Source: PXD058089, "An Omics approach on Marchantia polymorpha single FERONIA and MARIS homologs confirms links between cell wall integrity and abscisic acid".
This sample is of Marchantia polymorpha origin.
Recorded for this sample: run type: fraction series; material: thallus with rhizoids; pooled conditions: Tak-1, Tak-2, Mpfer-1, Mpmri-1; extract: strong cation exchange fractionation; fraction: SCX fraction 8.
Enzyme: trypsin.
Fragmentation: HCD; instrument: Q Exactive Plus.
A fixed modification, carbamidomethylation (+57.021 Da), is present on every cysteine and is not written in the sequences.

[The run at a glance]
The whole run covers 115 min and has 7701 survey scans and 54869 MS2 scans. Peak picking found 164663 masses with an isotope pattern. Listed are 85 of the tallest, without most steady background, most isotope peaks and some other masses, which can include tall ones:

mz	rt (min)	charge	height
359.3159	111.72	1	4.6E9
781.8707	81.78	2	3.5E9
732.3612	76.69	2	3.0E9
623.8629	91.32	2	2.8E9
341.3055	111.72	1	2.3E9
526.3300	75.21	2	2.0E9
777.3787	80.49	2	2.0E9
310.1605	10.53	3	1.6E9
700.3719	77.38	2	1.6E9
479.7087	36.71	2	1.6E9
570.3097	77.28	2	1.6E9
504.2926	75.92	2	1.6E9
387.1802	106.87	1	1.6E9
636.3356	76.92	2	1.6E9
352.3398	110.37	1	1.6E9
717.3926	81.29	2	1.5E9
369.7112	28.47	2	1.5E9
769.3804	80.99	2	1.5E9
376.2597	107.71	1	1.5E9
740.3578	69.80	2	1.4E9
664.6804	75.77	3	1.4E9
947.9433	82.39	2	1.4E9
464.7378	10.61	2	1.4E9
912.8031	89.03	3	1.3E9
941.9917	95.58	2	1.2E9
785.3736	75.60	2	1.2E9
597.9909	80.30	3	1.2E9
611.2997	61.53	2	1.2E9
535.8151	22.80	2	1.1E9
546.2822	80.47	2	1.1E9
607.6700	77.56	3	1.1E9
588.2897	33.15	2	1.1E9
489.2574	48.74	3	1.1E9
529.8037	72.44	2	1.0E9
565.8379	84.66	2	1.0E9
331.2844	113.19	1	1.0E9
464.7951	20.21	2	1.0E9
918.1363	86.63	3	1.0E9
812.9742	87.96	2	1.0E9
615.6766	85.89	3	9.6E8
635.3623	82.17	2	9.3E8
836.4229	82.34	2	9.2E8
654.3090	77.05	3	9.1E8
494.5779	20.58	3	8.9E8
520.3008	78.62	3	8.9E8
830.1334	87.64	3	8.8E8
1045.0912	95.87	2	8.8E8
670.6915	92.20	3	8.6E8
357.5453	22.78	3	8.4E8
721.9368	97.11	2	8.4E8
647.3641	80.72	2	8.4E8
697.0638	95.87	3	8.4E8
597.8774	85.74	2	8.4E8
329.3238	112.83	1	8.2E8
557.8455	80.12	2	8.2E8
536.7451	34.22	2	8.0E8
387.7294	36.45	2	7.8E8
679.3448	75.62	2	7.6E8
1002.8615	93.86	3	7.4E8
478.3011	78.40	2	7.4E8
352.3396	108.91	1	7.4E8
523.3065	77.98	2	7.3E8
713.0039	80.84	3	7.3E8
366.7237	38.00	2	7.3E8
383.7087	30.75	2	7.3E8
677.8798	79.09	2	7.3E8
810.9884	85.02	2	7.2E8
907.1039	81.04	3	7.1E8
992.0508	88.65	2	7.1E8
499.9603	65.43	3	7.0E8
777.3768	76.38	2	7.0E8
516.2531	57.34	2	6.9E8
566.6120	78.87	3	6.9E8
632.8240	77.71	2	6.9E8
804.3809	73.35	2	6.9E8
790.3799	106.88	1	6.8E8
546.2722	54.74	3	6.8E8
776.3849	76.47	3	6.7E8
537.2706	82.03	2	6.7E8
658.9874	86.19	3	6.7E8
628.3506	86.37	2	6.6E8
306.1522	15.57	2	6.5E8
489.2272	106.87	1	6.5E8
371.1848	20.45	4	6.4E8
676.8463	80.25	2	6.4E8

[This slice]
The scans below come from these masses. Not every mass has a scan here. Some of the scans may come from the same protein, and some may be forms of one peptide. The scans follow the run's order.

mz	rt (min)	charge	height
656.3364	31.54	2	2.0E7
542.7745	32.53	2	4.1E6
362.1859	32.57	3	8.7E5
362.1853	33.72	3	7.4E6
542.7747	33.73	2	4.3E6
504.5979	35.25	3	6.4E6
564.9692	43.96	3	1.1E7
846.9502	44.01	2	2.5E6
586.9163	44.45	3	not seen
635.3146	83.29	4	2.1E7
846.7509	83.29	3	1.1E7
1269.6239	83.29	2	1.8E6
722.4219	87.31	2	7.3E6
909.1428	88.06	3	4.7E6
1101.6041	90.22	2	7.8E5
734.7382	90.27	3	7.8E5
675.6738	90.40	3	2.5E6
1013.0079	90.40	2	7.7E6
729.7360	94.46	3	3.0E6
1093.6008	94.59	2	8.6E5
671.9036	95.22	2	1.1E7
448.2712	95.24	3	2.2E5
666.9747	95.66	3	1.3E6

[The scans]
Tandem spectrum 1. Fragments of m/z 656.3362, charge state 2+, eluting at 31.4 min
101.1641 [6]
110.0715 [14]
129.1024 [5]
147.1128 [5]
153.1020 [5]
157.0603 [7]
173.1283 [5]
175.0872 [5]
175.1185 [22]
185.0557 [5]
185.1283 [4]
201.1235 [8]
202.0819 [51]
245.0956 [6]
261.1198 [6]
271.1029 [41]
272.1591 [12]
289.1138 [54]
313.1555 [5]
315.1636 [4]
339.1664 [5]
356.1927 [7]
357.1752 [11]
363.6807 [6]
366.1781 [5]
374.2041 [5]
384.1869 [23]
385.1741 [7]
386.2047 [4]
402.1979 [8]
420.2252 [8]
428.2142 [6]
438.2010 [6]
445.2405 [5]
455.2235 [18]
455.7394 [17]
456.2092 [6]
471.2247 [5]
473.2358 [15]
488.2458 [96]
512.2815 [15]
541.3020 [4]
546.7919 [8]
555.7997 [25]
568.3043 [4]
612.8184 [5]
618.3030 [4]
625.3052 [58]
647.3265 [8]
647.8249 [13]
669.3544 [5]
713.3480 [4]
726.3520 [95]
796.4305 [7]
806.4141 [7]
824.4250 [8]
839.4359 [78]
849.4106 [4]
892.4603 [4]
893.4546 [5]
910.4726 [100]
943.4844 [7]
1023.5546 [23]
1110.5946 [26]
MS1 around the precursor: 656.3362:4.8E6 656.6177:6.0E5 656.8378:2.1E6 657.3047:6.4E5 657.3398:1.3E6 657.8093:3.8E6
Identified fragments: 175.1185 = y1, 488.2458 = y4, 625.3052 = y5, 726.3520 = y6, 363.6807 = y6²⁺, 839.4359 = y7, 420.2252 = y7²⁺, 910.4726 = y8, 455.7394 = y8²⁺, 1023.5546 = y9, 512.2815 = y9²⁺, 1110.5946 = y10, 555.7997 = y10²⁺, 612.8184 = y11²⁺, 202.0819 = b2, 289.1138 = b3, 402.1979 = b4, 473.2358 = b5, 824.4250 = b8, 892.4603 = y8-H2O, 893.4546 = y8-NH3, 546.7919 = y10-H2O²⁺, 185.0557 = b2-NH3, 271.1029 = b3-H2O, 384.1869 = b4-H2O, 385.1741 = b4-NH3, 455.2235 = b5-H2O, 456.2092 = b5-NH3, 568.3043 = b6-H2O, 669.3544 = b7-H2O, 806.4141 = b8-H2O, 261.1198 = a3, 374.2041 = a4, 445.2405 = a5, 796.4305 = a8, 647.3265 = precursor-H2O²⁺, 647.8249 = precursor-NH3²⁺, 173.1283 = int(SL-CO), 185.1283 = int(LA), 201.1235 = int(SL), 272.1591 = int(SLA), 315.1636 = int(NSL), 386.2047 = int(NSLA), 110.0715 = immonium H
Possible peptides:
  SNSLALTHPSER, 0.99

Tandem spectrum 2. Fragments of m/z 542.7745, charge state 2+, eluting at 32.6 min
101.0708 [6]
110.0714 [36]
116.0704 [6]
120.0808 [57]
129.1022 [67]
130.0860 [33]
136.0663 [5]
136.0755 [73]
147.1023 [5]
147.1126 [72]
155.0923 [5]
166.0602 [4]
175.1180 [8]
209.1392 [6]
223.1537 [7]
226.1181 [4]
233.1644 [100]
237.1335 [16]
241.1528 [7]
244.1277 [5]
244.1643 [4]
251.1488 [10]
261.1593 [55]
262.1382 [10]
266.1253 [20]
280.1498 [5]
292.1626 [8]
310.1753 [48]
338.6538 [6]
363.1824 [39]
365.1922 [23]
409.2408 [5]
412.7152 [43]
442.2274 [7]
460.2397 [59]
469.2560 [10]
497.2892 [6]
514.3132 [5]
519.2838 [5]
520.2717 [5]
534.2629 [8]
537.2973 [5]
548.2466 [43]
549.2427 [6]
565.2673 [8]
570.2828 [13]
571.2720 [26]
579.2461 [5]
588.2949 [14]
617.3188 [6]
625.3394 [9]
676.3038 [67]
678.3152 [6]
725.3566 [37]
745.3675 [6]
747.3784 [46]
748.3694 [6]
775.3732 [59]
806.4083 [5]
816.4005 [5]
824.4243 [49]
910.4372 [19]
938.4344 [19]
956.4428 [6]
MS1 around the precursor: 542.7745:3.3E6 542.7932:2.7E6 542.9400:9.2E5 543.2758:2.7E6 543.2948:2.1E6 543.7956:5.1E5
Identified fragments: 147.1126 = y1, 310.1753 = y2, 409.2408 = y3, 537.2973 = y4, 548.2466 = b4, 676.3038 = b5, 338.6538 = b5²⁺, 775.3732 = b6, 938.4344 = b7, 129.1022 = y1-H2O, 130.0860 = y1-NH3, 292.1626 = y2-H2O, 520.2717 = y4-NH3, 910.4372 = y7-H2O, 747.3784 = a6, 534.2629 = precursor-NH3²⁺, 101.0708 = immonium Q, 120.0808 = immonium F, 136.0755 = immonium Y
Possible peptides:
  REFDQVYK, 0.95

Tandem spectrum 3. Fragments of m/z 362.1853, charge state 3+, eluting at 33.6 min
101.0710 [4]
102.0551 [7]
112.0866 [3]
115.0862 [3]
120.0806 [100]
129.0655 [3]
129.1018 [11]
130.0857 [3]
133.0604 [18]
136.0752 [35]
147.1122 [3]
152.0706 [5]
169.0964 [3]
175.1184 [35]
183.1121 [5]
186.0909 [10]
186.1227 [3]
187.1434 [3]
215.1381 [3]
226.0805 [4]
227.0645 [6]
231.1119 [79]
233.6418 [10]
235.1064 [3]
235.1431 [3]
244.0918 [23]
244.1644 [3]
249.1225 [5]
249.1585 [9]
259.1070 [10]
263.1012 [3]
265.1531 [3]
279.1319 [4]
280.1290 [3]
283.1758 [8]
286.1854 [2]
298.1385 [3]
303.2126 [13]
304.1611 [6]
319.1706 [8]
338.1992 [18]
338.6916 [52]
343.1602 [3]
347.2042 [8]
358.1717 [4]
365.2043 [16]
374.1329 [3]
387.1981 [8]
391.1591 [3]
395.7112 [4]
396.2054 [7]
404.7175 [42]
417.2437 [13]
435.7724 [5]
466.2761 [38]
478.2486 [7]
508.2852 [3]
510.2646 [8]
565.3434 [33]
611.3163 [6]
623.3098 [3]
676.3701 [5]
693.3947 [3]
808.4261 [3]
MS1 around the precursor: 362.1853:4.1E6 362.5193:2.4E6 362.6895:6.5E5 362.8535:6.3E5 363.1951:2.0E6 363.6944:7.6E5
Identified fragments: 175.1184 = y1, 303.2126 = y2, 466.2761 = y3, 233.6418 = y3²⁺, 565.3434 = y4, 283.1758 = y4²⁺, 693.3947 = y5, 347.2042 = y5²⁺, 808.4261 = y6, 404.7175 = y6²⁺, 478.2486 = y7²⁺, 319.1706 = y7³⁺, 286.1854 = y2-NH3, 676.3701 = y5-NH3, 338.6916 = y5-NH3²⁺, 395.7112 = y6-H2O²⁺, 396.2054 = y6-NH3²⁺, 259.1070 = b2-H2O, 374.1329 = b3-H2O, 102.0551 = a1, 249.1225 = a2, 235.1064 = int(FD-CO), 244.0918 = int(DQ), 263.1012 = int(FD), 343.1602 = int(DQV), 391.1591 = int(FDQ), 101.0710 = immonium Q, 112.0866 = immonium R-NH3, 120.0806 = immonium F, 136.0752 = immonium Y
Possible peptides:
  EFDQVYKR, 0.99

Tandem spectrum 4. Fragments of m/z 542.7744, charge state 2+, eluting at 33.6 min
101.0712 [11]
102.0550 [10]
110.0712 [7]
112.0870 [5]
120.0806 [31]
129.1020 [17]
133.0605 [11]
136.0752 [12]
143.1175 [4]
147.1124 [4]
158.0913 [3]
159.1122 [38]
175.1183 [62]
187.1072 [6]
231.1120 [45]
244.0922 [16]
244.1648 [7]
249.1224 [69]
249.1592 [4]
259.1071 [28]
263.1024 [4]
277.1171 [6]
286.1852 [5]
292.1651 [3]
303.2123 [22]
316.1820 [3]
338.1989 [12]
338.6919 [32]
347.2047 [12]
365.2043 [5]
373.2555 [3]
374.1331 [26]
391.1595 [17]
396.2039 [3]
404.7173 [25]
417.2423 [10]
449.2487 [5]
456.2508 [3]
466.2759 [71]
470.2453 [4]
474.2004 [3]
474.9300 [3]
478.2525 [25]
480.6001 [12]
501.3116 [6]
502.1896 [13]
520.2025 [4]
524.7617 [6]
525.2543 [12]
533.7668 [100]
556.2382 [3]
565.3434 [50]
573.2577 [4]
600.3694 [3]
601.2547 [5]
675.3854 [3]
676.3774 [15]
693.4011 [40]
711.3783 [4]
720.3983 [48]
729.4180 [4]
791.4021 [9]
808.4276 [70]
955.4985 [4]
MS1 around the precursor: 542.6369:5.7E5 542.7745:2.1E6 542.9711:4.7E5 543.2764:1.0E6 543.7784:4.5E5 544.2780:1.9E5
The same neutral mass as scan 3, in a different charge state and at about the same time. Recurring here: that scan's y2, y3, y4, y5, y5²⁺, y6, y6²⁺ and y7²⁺.
Identified fragments: 175.1183 = y1, 303.2123 = y2, 466.2759 = y3, 565.3434 = y4, 693.4011 = y5, 347.2047 = y5²⁺, 808.4276 = y6, 404.7173 = y6²⁺, 955.4985 = y7, 478.2525 = y7²⁺, 277.1171 = b2, 520.2025 = b4, 158.0913 = y1-NH3, 286.1852 = y2-NH3, 449.2487 = y3-NH3, 676.3774 = y5-NH3, 338.6919 = y5-NH3²⁺, 791.4021 = y6-NH3, 396.2039 = y6-NH3²⁺, 259.1071 = b2-H2O, 374.1331 = b3-H2O, 502.1896 = b4-H2O, 601.2547 = b5-H2O, 102.0550 = a1, 249.1224 = a2, 533.7668 = precursor-H2O²⁺, 244.0922 = int(DQ), 263.1024 = int(FD), 292.1651 = int(YK), 391.1595 = int(FDQ), 101.0712 = immonium Q, 112.0870 = immonium R-NH3, 120.0806 = immonium F, 136.0752 = immonium Y
Possible peptides:
  EFDQVYKR, 0.99

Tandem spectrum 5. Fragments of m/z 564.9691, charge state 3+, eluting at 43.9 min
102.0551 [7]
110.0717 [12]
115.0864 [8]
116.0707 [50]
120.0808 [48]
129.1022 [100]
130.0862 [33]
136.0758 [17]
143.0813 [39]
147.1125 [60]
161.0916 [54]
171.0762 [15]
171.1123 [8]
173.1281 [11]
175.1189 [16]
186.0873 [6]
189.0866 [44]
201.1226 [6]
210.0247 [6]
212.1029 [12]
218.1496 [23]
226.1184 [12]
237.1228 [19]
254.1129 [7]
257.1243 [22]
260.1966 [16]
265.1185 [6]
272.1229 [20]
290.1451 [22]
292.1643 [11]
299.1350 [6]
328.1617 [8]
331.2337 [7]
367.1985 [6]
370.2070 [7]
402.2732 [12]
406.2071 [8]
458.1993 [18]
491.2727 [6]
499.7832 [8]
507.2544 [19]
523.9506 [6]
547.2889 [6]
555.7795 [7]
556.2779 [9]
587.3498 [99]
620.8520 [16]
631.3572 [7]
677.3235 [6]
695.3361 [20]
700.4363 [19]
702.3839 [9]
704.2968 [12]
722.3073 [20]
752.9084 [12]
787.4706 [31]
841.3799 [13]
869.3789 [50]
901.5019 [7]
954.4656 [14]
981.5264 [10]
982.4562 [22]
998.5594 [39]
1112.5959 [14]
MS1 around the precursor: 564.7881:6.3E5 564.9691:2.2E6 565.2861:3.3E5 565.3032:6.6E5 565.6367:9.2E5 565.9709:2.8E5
Identified fragments: 147.1125 = y1, 218.1496 = y2, 331.2337 = y3, 402.2732 = y4, 587.3498 = y6, 700.4363 = y7, 787.4706 = y8, 901.5019 = y9, 998.5594 = y10, 499.7832 = y10²⁺, 1112.5959 = y11, 620.8520 = y12²⁺, 702.3839 = y13²⁺, 752.9084 = y14²⁺, 189.0866 = b2, 695.3361 = b6, 129.1022 = y1-H2O, 130.0862 = y1-NH3, 201.1226 = y2-NH3, 981.5264 = y10-NH3, 491.2727 = y10-NH3²⁺, 171.0762 = b2-H2O, 272.1229 = b3-H2O, 677.3235 = b6-H2O, 161.0916 = a2, 171.1123 = int(IG), 186.0873 = int(GQ), 212.1029 = int(NP), 237.1228 = int(TY-CO), 257.1243 = int(GQA), 265.1185 = int(TY), 292.1643 = int(YK), 299.1350 = int(PNS), 370.2070 = int(IGQA), 406.2071 = int(YKN), 507.2544 = int(TYKN), 136.0758 = immonium Y
Possible peptides:
  STTYKNPNSIGQAIAK, 0.99

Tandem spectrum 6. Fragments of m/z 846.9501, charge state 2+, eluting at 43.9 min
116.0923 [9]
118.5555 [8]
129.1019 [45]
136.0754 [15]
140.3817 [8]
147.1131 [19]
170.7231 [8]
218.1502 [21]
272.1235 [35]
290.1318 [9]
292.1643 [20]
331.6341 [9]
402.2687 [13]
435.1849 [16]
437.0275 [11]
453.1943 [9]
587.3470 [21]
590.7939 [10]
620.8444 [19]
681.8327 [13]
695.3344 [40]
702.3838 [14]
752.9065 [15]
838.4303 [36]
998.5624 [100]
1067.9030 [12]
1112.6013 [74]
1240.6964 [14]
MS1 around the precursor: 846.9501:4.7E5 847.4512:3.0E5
Same neutral mass as scan 5, in a different charge state and at about the same time. The peaks in common include scan 5's y2, y4, y6, y10, y11, y12²⁺, y13²⁺ and y14²⁺.
Identified fragments: 147.1131 = y1, 218.1502 = y2, 402.2687 = y4, 587.3470 = y6, 998.5624 = y10, 1112.6013 = y11, 1240.6964 = y12, 620.8444 = y12²⁺, 702.3838 = y13²⁺, 752.9065 = y14²⁺, 290.1318 = b3, 453.1943 = b4, 695.3344 = b6, 681.8327 = b13²⁺, 129.1019 = y1-H2O, 272.1235 = b3-H2O, 435.1849 = b4-H2O, 838.4303 = precursor-NH3²⁺, 292.1643 = int(YK), 136.0754 = immonium Y
Possible peptides:
  STTYKNPNSIGQAIAK, 0.99

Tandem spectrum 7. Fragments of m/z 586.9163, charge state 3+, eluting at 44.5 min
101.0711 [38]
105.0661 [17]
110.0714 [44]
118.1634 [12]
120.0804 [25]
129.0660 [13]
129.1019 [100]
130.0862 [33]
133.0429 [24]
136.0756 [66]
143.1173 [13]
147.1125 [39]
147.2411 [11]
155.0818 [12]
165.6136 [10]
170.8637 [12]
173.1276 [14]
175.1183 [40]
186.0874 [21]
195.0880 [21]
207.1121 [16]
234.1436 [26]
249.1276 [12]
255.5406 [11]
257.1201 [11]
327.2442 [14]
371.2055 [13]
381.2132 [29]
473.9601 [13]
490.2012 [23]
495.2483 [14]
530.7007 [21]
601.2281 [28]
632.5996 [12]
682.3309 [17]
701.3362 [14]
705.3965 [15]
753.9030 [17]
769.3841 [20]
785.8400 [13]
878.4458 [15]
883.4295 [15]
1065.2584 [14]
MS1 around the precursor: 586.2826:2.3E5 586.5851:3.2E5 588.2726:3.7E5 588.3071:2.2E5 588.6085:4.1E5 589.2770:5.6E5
Identified fragments: 147.1125 = y1, 234.1436 = y2, 381.2132 = y3, 769.3841 = y7, 883.4295 = y8, 195.0880 = b2, 601.2281 = b5, 530.7007 = b9²⁺, 129.1019 = y1-H2O, 130.0862 = y1-NH3, 101.0711 = immonium Q, 110.0714 = immonium H, 120.0804 = immonium F, 133.0429 = immonium C(cam), 136.0756 = immonium Y
Possible peptides:
  HGDYQCNNAM[+15.9949]GIFSK as its M+1 isotope, 0.98

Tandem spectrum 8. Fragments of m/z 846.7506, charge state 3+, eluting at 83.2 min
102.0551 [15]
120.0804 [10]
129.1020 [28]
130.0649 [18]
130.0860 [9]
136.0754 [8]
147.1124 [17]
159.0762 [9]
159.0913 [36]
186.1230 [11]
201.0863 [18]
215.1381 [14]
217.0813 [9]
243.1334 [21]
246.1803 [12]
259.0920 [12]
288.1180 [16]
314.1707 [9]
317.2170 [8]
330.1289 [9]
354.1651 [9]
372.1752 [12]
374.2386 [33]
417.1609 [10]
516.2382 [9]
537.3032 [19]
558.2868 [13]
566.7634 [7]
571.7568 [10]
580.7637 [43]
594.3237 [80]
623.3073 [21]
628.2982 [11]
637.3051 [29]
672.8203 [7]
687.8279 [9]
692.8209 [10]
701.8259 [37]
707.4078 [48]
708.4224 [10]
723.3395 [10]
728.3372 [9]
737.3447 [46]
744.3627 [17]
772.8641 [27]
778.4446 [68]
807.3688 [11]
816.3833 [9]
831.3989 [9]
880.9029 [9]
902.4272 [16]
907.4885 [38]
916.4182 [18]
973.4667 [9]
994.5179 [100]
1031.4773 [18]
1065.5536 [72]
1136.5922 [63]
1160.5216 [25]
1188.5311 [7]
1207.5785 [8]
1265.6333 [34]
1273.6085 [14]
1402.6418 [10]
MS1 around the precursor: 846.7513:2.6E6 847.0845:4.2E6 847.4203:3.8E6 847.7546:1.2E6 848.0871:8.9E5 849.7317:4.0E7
Identified fragments: 147.1124 = y1, 246.1803 = y2, 317.2170 = y3, 374.2386 = y4, 537.3032 = y5, 594.3237 = y6, 707.4078 = y7, 778.4446 = y8, 907.4885 = y9, 994.5179 = y10, 1065.5536 = y11, 1136.5922 = y12, 1265.6333 = y13, 186.1230 = b2, 558.2868 = b5, 744.3627 = b6, 831.3989 = b7, 902.4272 = b8, 1031.4773 = b9, 516.2382 = b9²⁺, 1160.5216 = b10, 580.7637 = b10²⁺, 1273.6085 = b11, 637.3051 = b11²⁺, 1402.6418 = b12, 701.8259 = b12²⁺, 737.3447 = b13²⁺, 772.8641 = b14²⁺, 816.3833 = b15²⁺, 880.9029 = b16²⁺, 916.4182 = b17²⁺, 129.1020 = y1-H2O, 130.0860 = y1-NH3, 571.7568 = b10-H2O²⁺, 628.2982 = b11-H2O²⁺, 692.8209 = b12-H2O²⁺, 728.3372 = b13-H2O²⁺, 807.3688 = b15-H2O²⁺, 159.0762 = int(SA), 201.0863 = int(AE), 215.1381 = int(EL-CO), 217.0813 = int(SE), 243.1334 = int(EL), 259.0920 = int(EE), 288.1180 = int(SAE), 314.1707 = int(LEA), 330.1289 = int(AEE), 354.1651 = int(EEL-H2O), 372.1752 = int(EEL), 417.1609 = int(SAEE), 102.0551 = immonium E, 136.0754 = immonium Y, 159.0913 = immonium W
Possible peptides:
  GKDKEWSAEELEAASEALGYGAVK, 0.99

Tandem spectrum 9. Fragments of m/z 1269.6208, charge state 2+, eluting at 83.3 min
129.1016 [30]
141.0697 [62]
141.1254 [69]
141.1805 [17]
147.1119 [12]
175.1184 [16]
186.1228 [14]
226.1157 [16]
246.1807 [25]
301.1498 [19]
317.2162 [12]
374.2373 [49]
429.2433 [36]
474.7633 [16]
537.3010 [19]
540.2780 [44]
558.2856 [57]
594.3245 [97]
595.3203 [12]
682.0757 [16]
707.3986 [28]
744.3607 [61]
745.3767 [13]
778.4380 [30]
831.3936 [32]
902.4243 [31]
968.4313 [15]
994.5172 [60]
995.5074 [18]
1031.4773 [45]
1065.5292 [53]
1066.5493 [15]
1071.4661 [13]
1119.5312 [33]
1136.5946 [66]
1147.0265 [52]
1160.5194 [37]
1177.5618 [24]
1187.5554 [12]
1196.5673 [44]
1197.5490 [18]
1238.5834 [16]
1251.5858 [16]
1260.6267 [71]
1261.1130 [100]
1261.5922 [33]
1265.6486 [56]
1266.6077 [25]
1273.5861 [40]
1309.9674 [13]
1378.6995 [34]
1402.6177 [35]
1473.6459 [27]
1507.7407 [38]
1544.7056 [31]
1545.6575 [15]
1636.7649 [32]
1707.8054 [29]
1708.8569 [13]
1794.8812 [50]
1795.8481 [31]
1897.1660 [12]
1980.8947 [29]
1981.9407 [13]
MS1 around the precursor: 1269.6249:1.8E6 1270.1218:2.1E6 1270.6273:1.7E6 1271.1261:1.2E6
Same neutral mass as scan 8, in a different charge state and at about the same time. The peaks in common include scan 8's y4, y5, y6, y7, y8, y10, y12 and y13.
Identified fragments: 147.1119 = y1, 246.1807 = y2, 317.2162 = y3, 374.2373 = y4, 537.3010 = y5, 594.3245 = y6, 707.3986 = y7, 778.4380 = y8, 994.5172 = y10, 1136.5946 = y12, 1265.6486 = y13, 1378.6995 = y14, 1507.7407 = y15, 1636.7649 = y16, 1707.8054 = y17, 1794.8812 = y18, 1119.5312 = y21²⁺, 186.1228 = b2, 301.1498 = b3, 429.2433 = b4, 558.2856 = b5, 744.3607 = b6, 831.3936 = b7, 902.4243 = b8, 1031.4773 = b9, 1160.5194 = b10, 1273.5861 = b11, 1402.6177 = b12, 1544.7056 = b14, 1147.0265 = b22²⁺, 1196.5673 = b23²⁺, 129.1016 = y1-H2O, 745.3767 = y15-H2O²⁺, 540.2780 = b5-H2O, 1187.5554 = b23-H2O²⁺, 1260.6267 = precursor-H2O²⁺, 1261.1130 = precursor-NH3²⁺
Possible peptides:
  GKDKEWSAEELEAASEALGYGAVK, 0.99

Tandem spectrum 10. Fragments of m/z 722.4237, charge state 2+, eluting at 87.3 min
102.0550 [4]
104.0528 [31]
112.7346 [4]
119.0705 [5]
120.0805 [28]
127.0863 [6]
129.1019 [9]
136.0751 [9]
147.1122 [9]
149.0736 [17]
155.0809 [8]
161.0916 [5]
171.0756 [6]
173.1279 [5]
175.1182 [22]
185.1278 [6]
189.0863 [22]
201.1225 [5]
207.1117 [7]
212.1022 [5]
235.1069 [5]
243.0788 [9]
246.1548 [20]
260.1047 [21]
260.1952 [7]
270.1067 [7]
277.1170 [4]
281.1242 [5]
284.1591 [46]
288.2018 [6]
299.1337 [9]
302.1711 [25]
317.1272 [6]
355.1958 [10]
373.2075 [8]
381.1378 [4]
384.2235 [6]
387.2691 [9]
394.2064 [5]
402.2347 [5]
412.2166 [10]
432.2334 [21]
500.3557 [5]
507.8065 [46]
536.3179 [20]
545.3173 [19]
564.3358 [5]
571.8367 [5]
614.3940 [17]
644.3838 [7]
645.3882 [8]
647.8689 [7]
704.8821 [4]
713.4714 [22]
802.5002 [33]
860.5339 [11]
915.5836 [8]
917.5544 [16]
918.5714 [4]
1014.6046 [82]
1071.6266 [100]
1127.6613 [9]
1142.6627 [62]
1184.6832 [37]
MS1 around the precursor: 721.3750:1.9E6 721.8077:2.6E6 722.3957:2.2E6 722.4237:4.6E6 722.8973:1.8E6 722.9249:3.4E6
Identified fragments: 175.1182 = y1, 288.2018 = y2, 387.2691 = y3, 500.3557 = y4, 614.3940 = y5, 713.4714 = y6, 860.5339 = y7, 917.5544 = y8, 1014.6046 = y9, 507.8065 = y9²⁺, 1071.6266 = y10, 536.3179 = y10²⁺, 1142.6627 = y11, 571.8367 = y11²⁺, 189.0863 = b2, 302.1711 = b3, 373.2075 = b4, 171.0756 = b2-H2O, 284.1591 = b3-H2O, 355.1958 = b4-H2O, 412.2166 = b5-H2O, 161.0916 = a2, 127.0863 = int(GP-CO), 155.0809 = int(GP), 173.1279 = int(SI-CO), 185.1278 = int(IA), 201.1225 = int(SI), 212.1022 = int(GPG), 120.0805 = immonium F
Possible peptides:
  TSIAGPGFVNIVLR, 0.90

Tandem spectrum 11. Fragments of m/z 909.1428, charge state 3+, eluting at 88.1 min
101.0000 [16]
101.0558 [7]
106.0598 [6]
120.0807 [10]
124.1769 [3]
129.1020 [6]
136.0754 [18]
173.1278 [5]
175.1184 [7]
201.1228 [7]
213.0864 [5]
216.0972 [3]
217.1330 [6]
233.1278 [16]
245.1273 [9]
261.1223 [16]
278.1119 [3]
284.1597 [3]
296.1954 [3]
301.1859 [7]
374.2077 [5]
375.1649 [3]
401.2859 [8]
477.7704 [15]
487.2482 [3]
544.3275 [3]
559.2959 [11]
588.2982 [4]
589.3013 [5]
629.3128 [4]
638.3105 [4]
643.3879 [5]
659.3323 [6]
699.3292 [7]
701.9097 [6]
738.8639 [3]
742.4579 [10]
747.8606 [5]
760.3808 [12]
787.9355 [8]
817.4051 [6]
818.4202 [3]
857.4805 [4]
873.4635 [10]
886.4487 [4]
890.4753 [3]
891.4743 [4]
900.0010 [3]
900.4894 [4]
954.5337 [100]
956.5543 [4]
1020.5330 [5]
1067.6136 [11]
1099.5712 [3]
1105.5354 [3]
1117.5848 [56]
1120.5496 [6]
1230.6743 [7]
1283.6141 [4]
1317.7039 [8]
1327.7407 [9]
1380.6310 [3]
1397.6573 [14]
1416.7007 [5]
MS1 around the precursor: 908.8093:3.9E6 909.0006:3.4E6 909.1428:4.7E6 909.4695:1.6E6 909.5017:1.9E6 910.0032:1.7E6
Identified fragments: 175.1184 = y1, 643.3879 = y5, 742.4579 = y6, 857.4805 = y7, 954.5337 = y8, 477.7704 = y8²⁺, 1067.6136 = y9, 1230.6743 = y10, 1327.7407 = y11, 201.1228 = b2, 886.4487 = b8, 487.2482 = b9²⁺, 1120.5496 = b10, 1283.6141 = b11, 1397.6573 = b12, 699.3292 = b12²⁺, 747.8606 = b13²⁺, 296.1954 = b3-H2O, 1380.6310 = b12-NH3, 173.1278 = a2, 213.0864 = int(PD), 233.1278 = int(PY-CO), 261.1223 = int(PY), 278.1119 = int(YN), 374.2077 = int(PYI), 375.1649 = int(YNP), 120.0807 = immonium F, 136.0754 = immonium Y
Possible peptides:
  VTLEEKGESFYNPYIPDVVQQLR as its M+1 isotope, 0.90

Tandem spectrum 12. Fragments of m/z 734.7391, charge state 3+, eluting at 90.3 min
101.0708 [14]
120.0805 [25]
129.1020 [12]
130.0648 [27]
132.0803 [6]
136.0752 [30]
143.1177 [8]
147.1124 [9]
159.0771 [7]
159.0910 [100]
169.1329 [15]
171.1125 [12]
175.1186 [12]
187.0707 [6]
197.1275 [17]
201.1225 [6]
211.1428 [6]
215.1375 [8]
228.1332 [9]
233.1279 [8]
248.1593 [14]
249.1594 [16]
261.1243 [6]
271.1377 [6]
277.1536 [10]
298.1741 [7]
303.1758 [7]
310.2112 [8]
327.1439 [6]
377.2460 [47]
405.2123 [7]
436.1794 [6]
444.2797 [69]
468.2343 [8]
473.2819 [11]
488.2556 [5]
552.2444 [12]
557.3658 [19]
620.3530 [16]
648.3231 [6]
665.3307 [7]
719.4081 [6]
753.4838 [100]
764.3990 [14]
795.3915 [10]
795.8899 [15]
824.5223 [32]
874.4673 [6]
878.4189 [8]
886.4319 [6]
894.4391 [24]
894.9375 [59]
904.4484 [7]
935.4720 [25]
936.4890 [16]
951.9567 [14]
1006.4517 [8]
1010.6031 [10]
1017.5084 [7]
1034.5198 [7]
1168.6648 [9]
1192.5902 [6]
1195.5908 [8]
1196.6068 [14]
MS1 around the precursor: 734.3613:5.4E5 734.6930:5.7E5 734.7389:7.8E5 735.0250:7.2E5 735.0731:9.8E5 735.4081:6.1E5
Identified fragments: 147.1124 = y1, 248.1593 = y2, 444.2797 = y4, 557.3658 = y5, 753.4838 = y7, 377.2460 = y7²⁺, 824.5223 = y8, 1010.6031 = y9, 1168.6648 = y11, 277.1536 = b2, 405.2123 = b3, 552.2444 = b4, 665.3307 = b5, 764.3990 = b6, 1192.5902 = b11, 129.1020 = y1-H2O, 1017.5084 = b9-NH3, 249.1594 = a2, 159.0771 = int(GT), 169.1329 = int(PV-CO), 197.1275 = int(PV), 201.1225 = int(VT), 211.1428 = int(LP), 261.1243 = int(M[+15.9949]L), 271.1377 = int(VNG), 298.1741 = int(PVT), 310.2112 = int(PVL), 488.2556 = int(QM[+15.9949]LV), 101.0708 = immonium Q, 136.0752 = immonium Y, 159.0910 = immonium W
Possible peptides:
  IYQM[+15.9949]LVNGVGTWAPVLPVTK, 0.99

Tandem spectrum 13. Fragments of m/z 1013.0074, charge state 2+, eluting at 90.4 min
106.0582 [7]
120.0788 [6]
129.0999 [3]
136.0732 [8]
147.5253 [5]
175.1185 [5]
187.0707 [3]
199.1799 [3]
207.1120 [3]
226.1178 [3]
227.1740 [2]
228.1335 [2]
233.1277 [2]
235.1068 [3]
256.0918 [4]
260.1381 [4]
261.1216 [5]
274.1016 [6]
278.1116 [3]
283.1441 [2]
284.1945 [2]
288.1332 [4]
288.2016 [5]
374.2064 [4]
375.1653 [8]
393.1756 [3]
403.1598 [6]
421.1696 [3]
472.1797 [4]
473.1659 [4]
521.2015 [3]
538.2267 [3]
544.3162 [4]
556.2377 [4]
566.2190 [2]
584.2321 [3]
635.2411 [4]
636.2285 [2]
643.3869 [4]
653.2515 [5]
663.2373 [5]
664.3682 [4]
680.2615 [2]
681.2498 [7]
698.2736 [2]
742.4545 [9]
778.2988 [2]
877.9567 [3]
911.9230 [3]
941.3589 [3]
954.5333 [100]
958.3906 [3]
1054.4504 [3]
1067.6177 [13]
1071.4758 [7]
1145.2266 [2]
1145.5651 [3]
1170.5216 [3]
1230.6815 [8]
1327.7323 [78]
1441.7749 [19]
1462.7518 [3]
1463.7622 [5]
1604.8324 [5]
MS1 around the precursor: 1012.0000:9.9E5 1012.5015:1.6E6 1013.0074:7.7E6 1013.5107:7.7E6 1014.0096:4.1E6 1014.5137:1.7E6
Identified fragments: 175.1185 = y1, 288.2016 = y2, 544.3162 = y4, 643.3869 = y5, 742.4545 = y6, 954.5333 = y8, 1067.6177 = y9, 1230.6815 = y10, 1327.7323 = y11, 664.3682 = y11²⁺, 1441.7749 = y12, 1604.8324 = y13, 187.0707 = b2, 274.1016 = b3, 421.1696 = b4, 584.2321 = b5, 698.2736 = b6, 958.3906 = b8, 1071.4758 = b9, 256.0918 = b3-H2O, 403.1598 = b4-H2O, 566.2190 = b5-H2O, 680.2615 = b6-H2O, 681.2498 = b6-NH3, 778.2988 = b7-NH3, 941.3589 = b8-NH3, 1054.4504 = b9-NH3, 393.1756 = a4, 556.2377 = a5, 207.1120 = int(SF-CO), 228.1335 = int(VQ), 233.1277 = int(PY-CO), 235.1068 = int(SF), 261.1216 = int(PY), 278.1116 = int(YN), 374.2064 = int(PYI), 375.1653 = int(YNP), 538.2267 = int(YNPY), 120.0788 = immonium F, 136.0732 = immonium Y
Possible peptides:
  GESFYNPYIPDVVQQLR, 0.99

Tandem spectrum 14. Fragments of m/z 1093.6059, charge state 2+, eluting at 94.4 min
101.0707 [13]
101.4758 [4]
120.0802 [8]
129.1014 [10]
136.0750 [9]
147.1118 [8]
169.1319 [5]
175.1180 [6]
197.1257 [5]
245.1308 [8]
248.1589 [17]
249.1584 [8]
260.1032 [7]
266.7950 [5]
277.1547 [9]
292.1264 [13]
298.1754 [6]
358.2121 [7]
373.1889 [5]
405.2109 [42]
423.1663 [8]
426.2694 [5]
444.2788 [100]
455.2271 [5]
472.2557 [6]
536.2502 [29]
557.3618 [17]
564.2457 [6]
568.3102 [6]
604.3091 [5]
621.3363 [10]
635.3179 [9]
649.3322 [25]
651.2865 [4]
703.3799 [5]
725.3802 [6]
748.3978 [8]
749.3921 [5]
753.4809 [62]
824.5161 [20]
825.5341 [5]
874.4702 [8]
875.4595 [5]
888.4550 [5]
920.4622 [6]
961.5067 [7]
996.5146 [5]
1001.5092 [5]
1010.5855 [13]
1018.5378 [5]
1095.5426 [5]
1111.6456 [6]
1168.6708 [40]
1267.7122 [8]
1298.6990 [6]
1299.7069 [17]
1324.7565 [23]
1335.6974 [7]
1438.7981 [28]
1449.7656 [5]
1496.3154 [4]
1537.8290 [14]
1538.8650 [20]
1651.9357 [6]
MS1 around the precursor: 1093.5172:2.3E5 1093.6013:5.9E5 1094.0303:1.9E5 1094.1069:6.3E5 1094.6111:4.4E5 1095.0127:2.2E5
Compared with scan 12, the neutral mass is about 16.00 Da lighter. The peaks in common include scan 12's b3, y1, y2, y4, y5, y7, y8 and y11. Moved by the same mass: that scan's b4 to 536.2502, b5 to 649.3322, b6 to 748.3978.
Identified fragments: 147.1118 = y1, 248.1589 = y2, 444.2788 = y4, 557.3618 = y5, 753.4809 = y7, 824.5161 = y8, 1111.6456 = y10, 1168.6708 = y11, 1324.7565 = y13, 1438.7981 = y14, 277.1547 = b2, 405.2109 = b3, 536.2502 = b4, 649.3322 = b5, 748.3978 = b6, 1018.5378 = b9, 129.1014 = y1-H2O, 426.2694 = y4-H2O, 1001.5092 = b9-NH3, 249.1584 = a2, 621.3363 = a5, 169.1319 = int(PV-CO), 197.1257 = int(PV), 245.1308 = int(ML), 260.1032 = int(QM), 292.1264 = int(YQ), 298.1754 = int(PVT), 373.1889 = int(QML), 423.1663 = int(YQM), 472.2557 = int(QMLV), 101.0707 = immonium Q, 136.0750 = immonium Y
Possible peptides:
  IYQMLVNGVGTWAPVLPVTK, 0.99

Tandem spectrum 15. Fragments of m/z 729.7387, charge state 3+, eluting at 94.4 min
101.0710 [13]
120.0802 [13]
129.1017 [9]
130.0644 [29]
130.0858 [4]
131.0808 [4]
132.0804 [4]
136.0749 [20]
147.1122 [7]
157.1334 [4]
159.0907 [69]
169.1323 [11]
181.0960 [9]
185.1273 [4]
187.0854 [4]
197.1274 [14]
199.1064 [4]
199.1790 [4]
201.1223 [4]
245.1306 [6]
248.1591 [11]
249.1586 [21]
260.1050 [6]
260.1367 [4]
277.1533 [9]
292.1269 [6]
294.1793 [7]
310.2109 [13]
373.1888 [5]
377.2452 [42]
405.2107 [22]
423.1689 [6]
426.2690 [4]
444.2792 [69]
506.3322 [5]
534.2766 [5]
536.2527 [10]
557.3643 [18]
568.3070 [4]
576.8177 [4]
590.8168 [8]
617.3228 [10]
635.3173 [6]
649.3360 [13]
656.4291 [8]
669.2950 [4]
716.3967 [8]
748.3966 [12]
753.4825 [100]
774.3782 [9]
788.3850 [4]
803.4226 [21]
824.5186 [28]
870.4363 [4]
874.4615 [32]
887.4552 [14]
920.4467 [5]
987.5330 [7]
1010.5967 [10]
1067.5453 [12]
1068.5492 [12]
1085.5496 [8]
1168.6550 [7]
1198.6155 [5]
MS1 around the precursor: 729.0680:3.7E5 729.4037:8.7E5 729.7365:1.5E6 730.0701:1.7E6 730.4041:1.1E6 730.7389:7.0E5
Relative to scan 14, the neutral mass is about 1.00 Da heavier. The peaks in common include scan 14's b6, y1, y2, y4, y5, y7, y8 and y11.
Identified fragments: 147.1122 = y1, 248.1591 = y2, 444.2792 = y4, 557.3643 = y5, 656.4291 = y6, 753.4825 = y7, 377.2452 = y7²⁺, 824.5186 = y8, 1010.5967 = y9, 1168.6550 = y11, 277.1533 = b2, 405.2107 = b3, 536.2527 = b4, 649.3360 = b5, 748.3966 = b6, 920.4467 = b8, 129.1017 = y1-H2O, 130.0858 = y1-NH3, 426.2690 = y4-H2O, 249.1586 = a2, 169.1323 = int(PV-CO), 197.1274 = int(PV), 201.1223 = int(VT), 245.1306 = int(ML), 260.1050 = int(QM), 292.1269 = int(YQ), 310.2109 = int(PVL), 373.1888 = int(QML), 423.1689 = int(YQM), 506.3322 = int(PVLPV), 101.0710 = immonium Q, 136.0749 = immonium Y, 159.0907 = immonium W
Possible peptides:
  IYQMLVN[+0.9840]GVGTWAPVLPVTK, 0.70
  IYQMLVNGVGTWAPVLPVTK as its M+1 isotope, 0.20
The 1 Da shift has two readings: isotope or deamidation.

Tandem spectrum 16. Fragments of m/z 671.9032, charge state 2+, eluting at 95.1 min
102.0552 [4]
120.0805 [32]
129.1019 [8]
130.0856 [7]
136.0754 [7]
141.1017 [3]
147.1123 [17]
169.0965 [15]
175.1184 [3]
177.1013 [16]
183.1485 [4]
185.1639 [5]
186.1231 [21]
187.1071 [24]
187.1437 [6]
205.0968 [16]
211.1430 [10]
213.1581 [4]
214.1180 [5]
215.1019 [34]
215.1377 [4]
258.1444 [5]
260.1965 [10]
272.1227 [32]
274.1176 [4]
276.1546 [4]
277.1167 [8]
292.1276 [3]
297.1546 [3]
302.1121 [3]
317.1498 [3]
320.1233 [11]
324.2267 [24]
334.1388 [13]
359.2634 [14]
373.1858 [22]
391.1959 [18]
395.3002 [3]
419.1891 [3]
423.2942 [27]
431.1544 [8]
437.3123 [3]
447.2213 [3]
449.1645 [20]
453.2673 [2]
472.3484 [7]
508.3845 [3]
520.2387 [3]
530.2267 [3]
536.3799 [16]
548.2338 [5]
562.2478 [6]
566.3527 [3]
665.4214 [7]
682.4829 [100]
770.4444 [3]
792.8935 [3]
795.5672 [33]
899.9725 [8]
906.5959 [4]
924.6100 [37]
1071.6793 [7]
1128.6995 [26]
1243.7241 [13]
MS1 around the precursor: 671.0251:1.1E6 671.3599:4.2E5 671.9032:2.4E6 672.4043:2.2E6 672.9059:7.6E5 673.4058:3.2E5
Identified fragments: 147.1123 = y1, 260.1965 = y2, 359.2634 = y3, 472.3484 = y4, 682.4829 = y6, 795.5672 = y7, 924.6100 = y8, 1071.6793 = y9, 1128.6995 = y10, 1243.7241 = y11, 215.1019 = b2, 272.1227 = b3, 419.1891 = b4, 548.2338 = b5, 129.1019 = y1-H2O, 130.0856 = y1-NH3, 906.5959 = y8-H2O, 530.2267 = b5-H2O, 187.1071 = a2, 391.1959 = a4, 520.2387 = a5, 177.1013 = int(GF-CO), 183.1485 = int(IP-CO), 185.1639 = int(IV-CO), 205.0968 = int(GF), 211.1430 = int(IP), 213.1581 = int(IV), 277.1167 = int(FE), 320.1233 = int(DGF), 324.2267 = int(IPL), 334.1388 = int(GFE), 423.2942 = int(PLIV), 437.3123 = int(IPLI), 447.2213 = int(GFEI), 449.1645 = int(DGFE), 453.2673 = int(EIPL), 536.3799 = int(PLIVI), 102.0552 = immonium E, 120.0805 = immonium F
Possible peptides:
  VDGFEIPLIVIK, 0.99

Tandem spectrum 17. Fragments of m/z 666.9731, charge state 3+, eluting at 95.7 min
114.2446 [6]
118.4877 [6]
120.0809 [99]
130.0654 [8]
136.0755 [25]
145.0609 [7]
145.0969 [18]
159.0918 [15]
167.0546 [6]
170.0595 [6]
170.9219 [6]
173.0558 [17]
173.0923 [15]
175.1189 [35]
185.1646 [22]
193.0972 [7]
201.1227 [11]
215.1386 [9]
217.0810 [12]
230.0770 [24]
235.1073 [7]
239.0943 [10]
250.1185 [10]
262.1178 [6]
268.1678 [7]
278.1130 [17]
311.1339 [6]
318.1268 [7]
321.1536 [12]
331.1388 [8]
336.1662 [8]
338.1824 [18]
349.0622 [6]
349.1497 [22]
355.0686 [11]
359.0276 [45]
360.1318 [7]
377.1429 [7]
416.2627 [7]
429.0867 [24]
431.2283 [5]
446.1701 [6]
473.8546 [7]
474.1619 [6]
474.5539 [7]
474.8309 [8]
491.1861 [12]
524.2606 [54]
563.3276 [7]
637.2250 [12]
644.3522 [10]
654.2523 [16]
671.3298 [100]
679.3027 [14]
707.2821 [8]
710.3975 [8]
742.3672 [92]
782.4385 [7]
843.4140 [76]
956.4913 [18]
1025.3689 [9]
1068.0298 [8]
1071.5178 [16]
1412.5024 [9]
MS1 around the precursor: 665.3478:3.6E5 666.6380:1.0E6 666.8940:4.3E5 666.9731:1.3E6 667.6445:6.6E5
Identified fragments: 175.1189 = y1, 338.1824 = y2, 524.2606 = y3, 671.3298 = y4, 336.1662 = y4²⁺, 742.3672 = y5, 843.4140 = y6, 956.4913 = y7, 1071.5178 = y8, 173.0558 = b2, 230.0770 = b3, 377.1429 = b4, 491.1861 = b5, 654.2523 = b6, 321.1536 = y2-NH3, 474.1619 = b5-NH3, 637.2250 = b6-NH3, 707.2821 = b7-H2O, 145.0609 = a2, 349.1497 = a4, 145.0969 = int(AT-CO), 173.0923 = int(AT), 215.1386 = int(LT), 217.0810 = int(TD), 235.1073 = int(YA), 250.1185 = int(NY-CO), 262.1178 = int(FN), 278.1130 = int(NY), 318.1268 = int(TTD), 120.0809 = immonium F, 136.0755 = immonium Y, 159.0918 = immonium W
Possible peptides:
  DGGFNYATTDLTAFWYR as its M+1 isotope, 0.99

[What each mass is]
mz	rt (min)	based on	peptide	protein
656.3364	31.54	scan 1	SNSLALTHPSER	arginine--tRNA ligase (A0A176W4C6)
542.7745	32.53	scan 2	REFDQVYK	arginine--tRNA ligase (A0A176W4C6)
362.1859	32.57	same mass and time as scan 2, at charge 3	REFDQVYK	arginine--tRNA ligase (A0A176W4C6)
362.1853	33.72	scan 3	EFDQVYKR	arginine--tRNA ligase (A0A176W4C6)
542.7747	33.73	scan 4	EFDQVYKR	arginine--tRNA ligase (A0A176W4C6)
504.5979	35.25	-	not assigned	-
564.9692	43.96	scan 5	STTYKNPNSIGQAIAK	arginine--tRNA ligase (A0A176W4C6)
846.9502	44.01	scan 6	STTYKNPNSIGQAIAK	arginine--tRNA ligase (A0A176W4C6)
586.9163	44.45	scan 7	HGDYQCNNAM[+15.9949]GIFSK as its M+1 isotope	arginine--tRNA ligase (A0A176W4C6)
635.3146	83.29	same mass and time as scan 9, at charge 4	GKDKEWSAEELEAASEALGYGAVK	arginine--tRNA ligase (A0A176W4C6)
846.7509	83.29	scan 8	GKDKEWSAEELEAASEALGYGAVK	arginine--tRNA ligase (A0A176W4C6)
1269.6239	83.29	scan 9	GKDKEWSAEELEAASEALGYGAVK	arginine--tRNA ligase (A0A176W4C6)
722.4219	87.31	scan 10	TSIAGPGFVNIVLR	arginine--tRNA ligase (A0A176W4C6)
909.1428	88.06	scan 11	VTLEEKGESFYNPYIPDVVQQLR as its M+1 isotope	arginine--tRNA ligase (A0A176W4C6)
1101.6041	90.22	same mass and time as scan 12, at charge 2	IYQM[+15.9949]LVNGVGTWAPVLPVTK	arginine--tRNA ligase (A0A176W4C6)
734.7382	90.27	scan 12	IYQM[+15.9949]LVNGVGTWAPVLPVTK	arginine--tRNA ligase (A0A176W4C6)
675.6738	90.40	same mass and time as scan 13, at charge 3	GESFYNPYIPDVVQQLR	arginine--tRNA ligase (A0A176W4C6)
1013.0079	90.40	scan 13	GESFYNPYIPDVVQQLR	arginine--tRNA ligase (A0A176W4C6)
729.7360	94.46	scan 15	IYQMLVN[+0.9840]GVGTWAPVLPVTK (uncertain)	arginine--tRNA ligase (A0A176W4C6)
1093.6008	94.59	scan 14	IYQMLVNGVGTWAPVLPVTK	arginine--tRNA ligase (A0A176W4C6)
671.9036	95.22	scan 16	VDGFEIPLIVIK	arginine--tRNA ligase (A0A176W4C6)
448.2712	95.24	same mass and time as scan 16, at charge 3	VDGFEIPLIVIK	arginine--tRNA ligase (A0A176W4C6)
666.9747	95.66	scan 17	DGGFNYATTDLTAFWYR as its M+1 isotope	arginine--tRNA ligase (A0A176W4C6)

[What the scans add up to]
- Scans 1, 2, 3, 4, 5, 6, 7, 8, 9, 10, 11, 12, 13, 14, 15, 16 and 17: 12 peptides of arginine--tRNA ligase (AXG93_3459s1170, A0A176W4C6). These scans cover residues 136-150, 155-170, 181-194, 202-221, 346-354, 357-379, 395-406, 408-424, 512-535 and 589-600 of its 680 residues.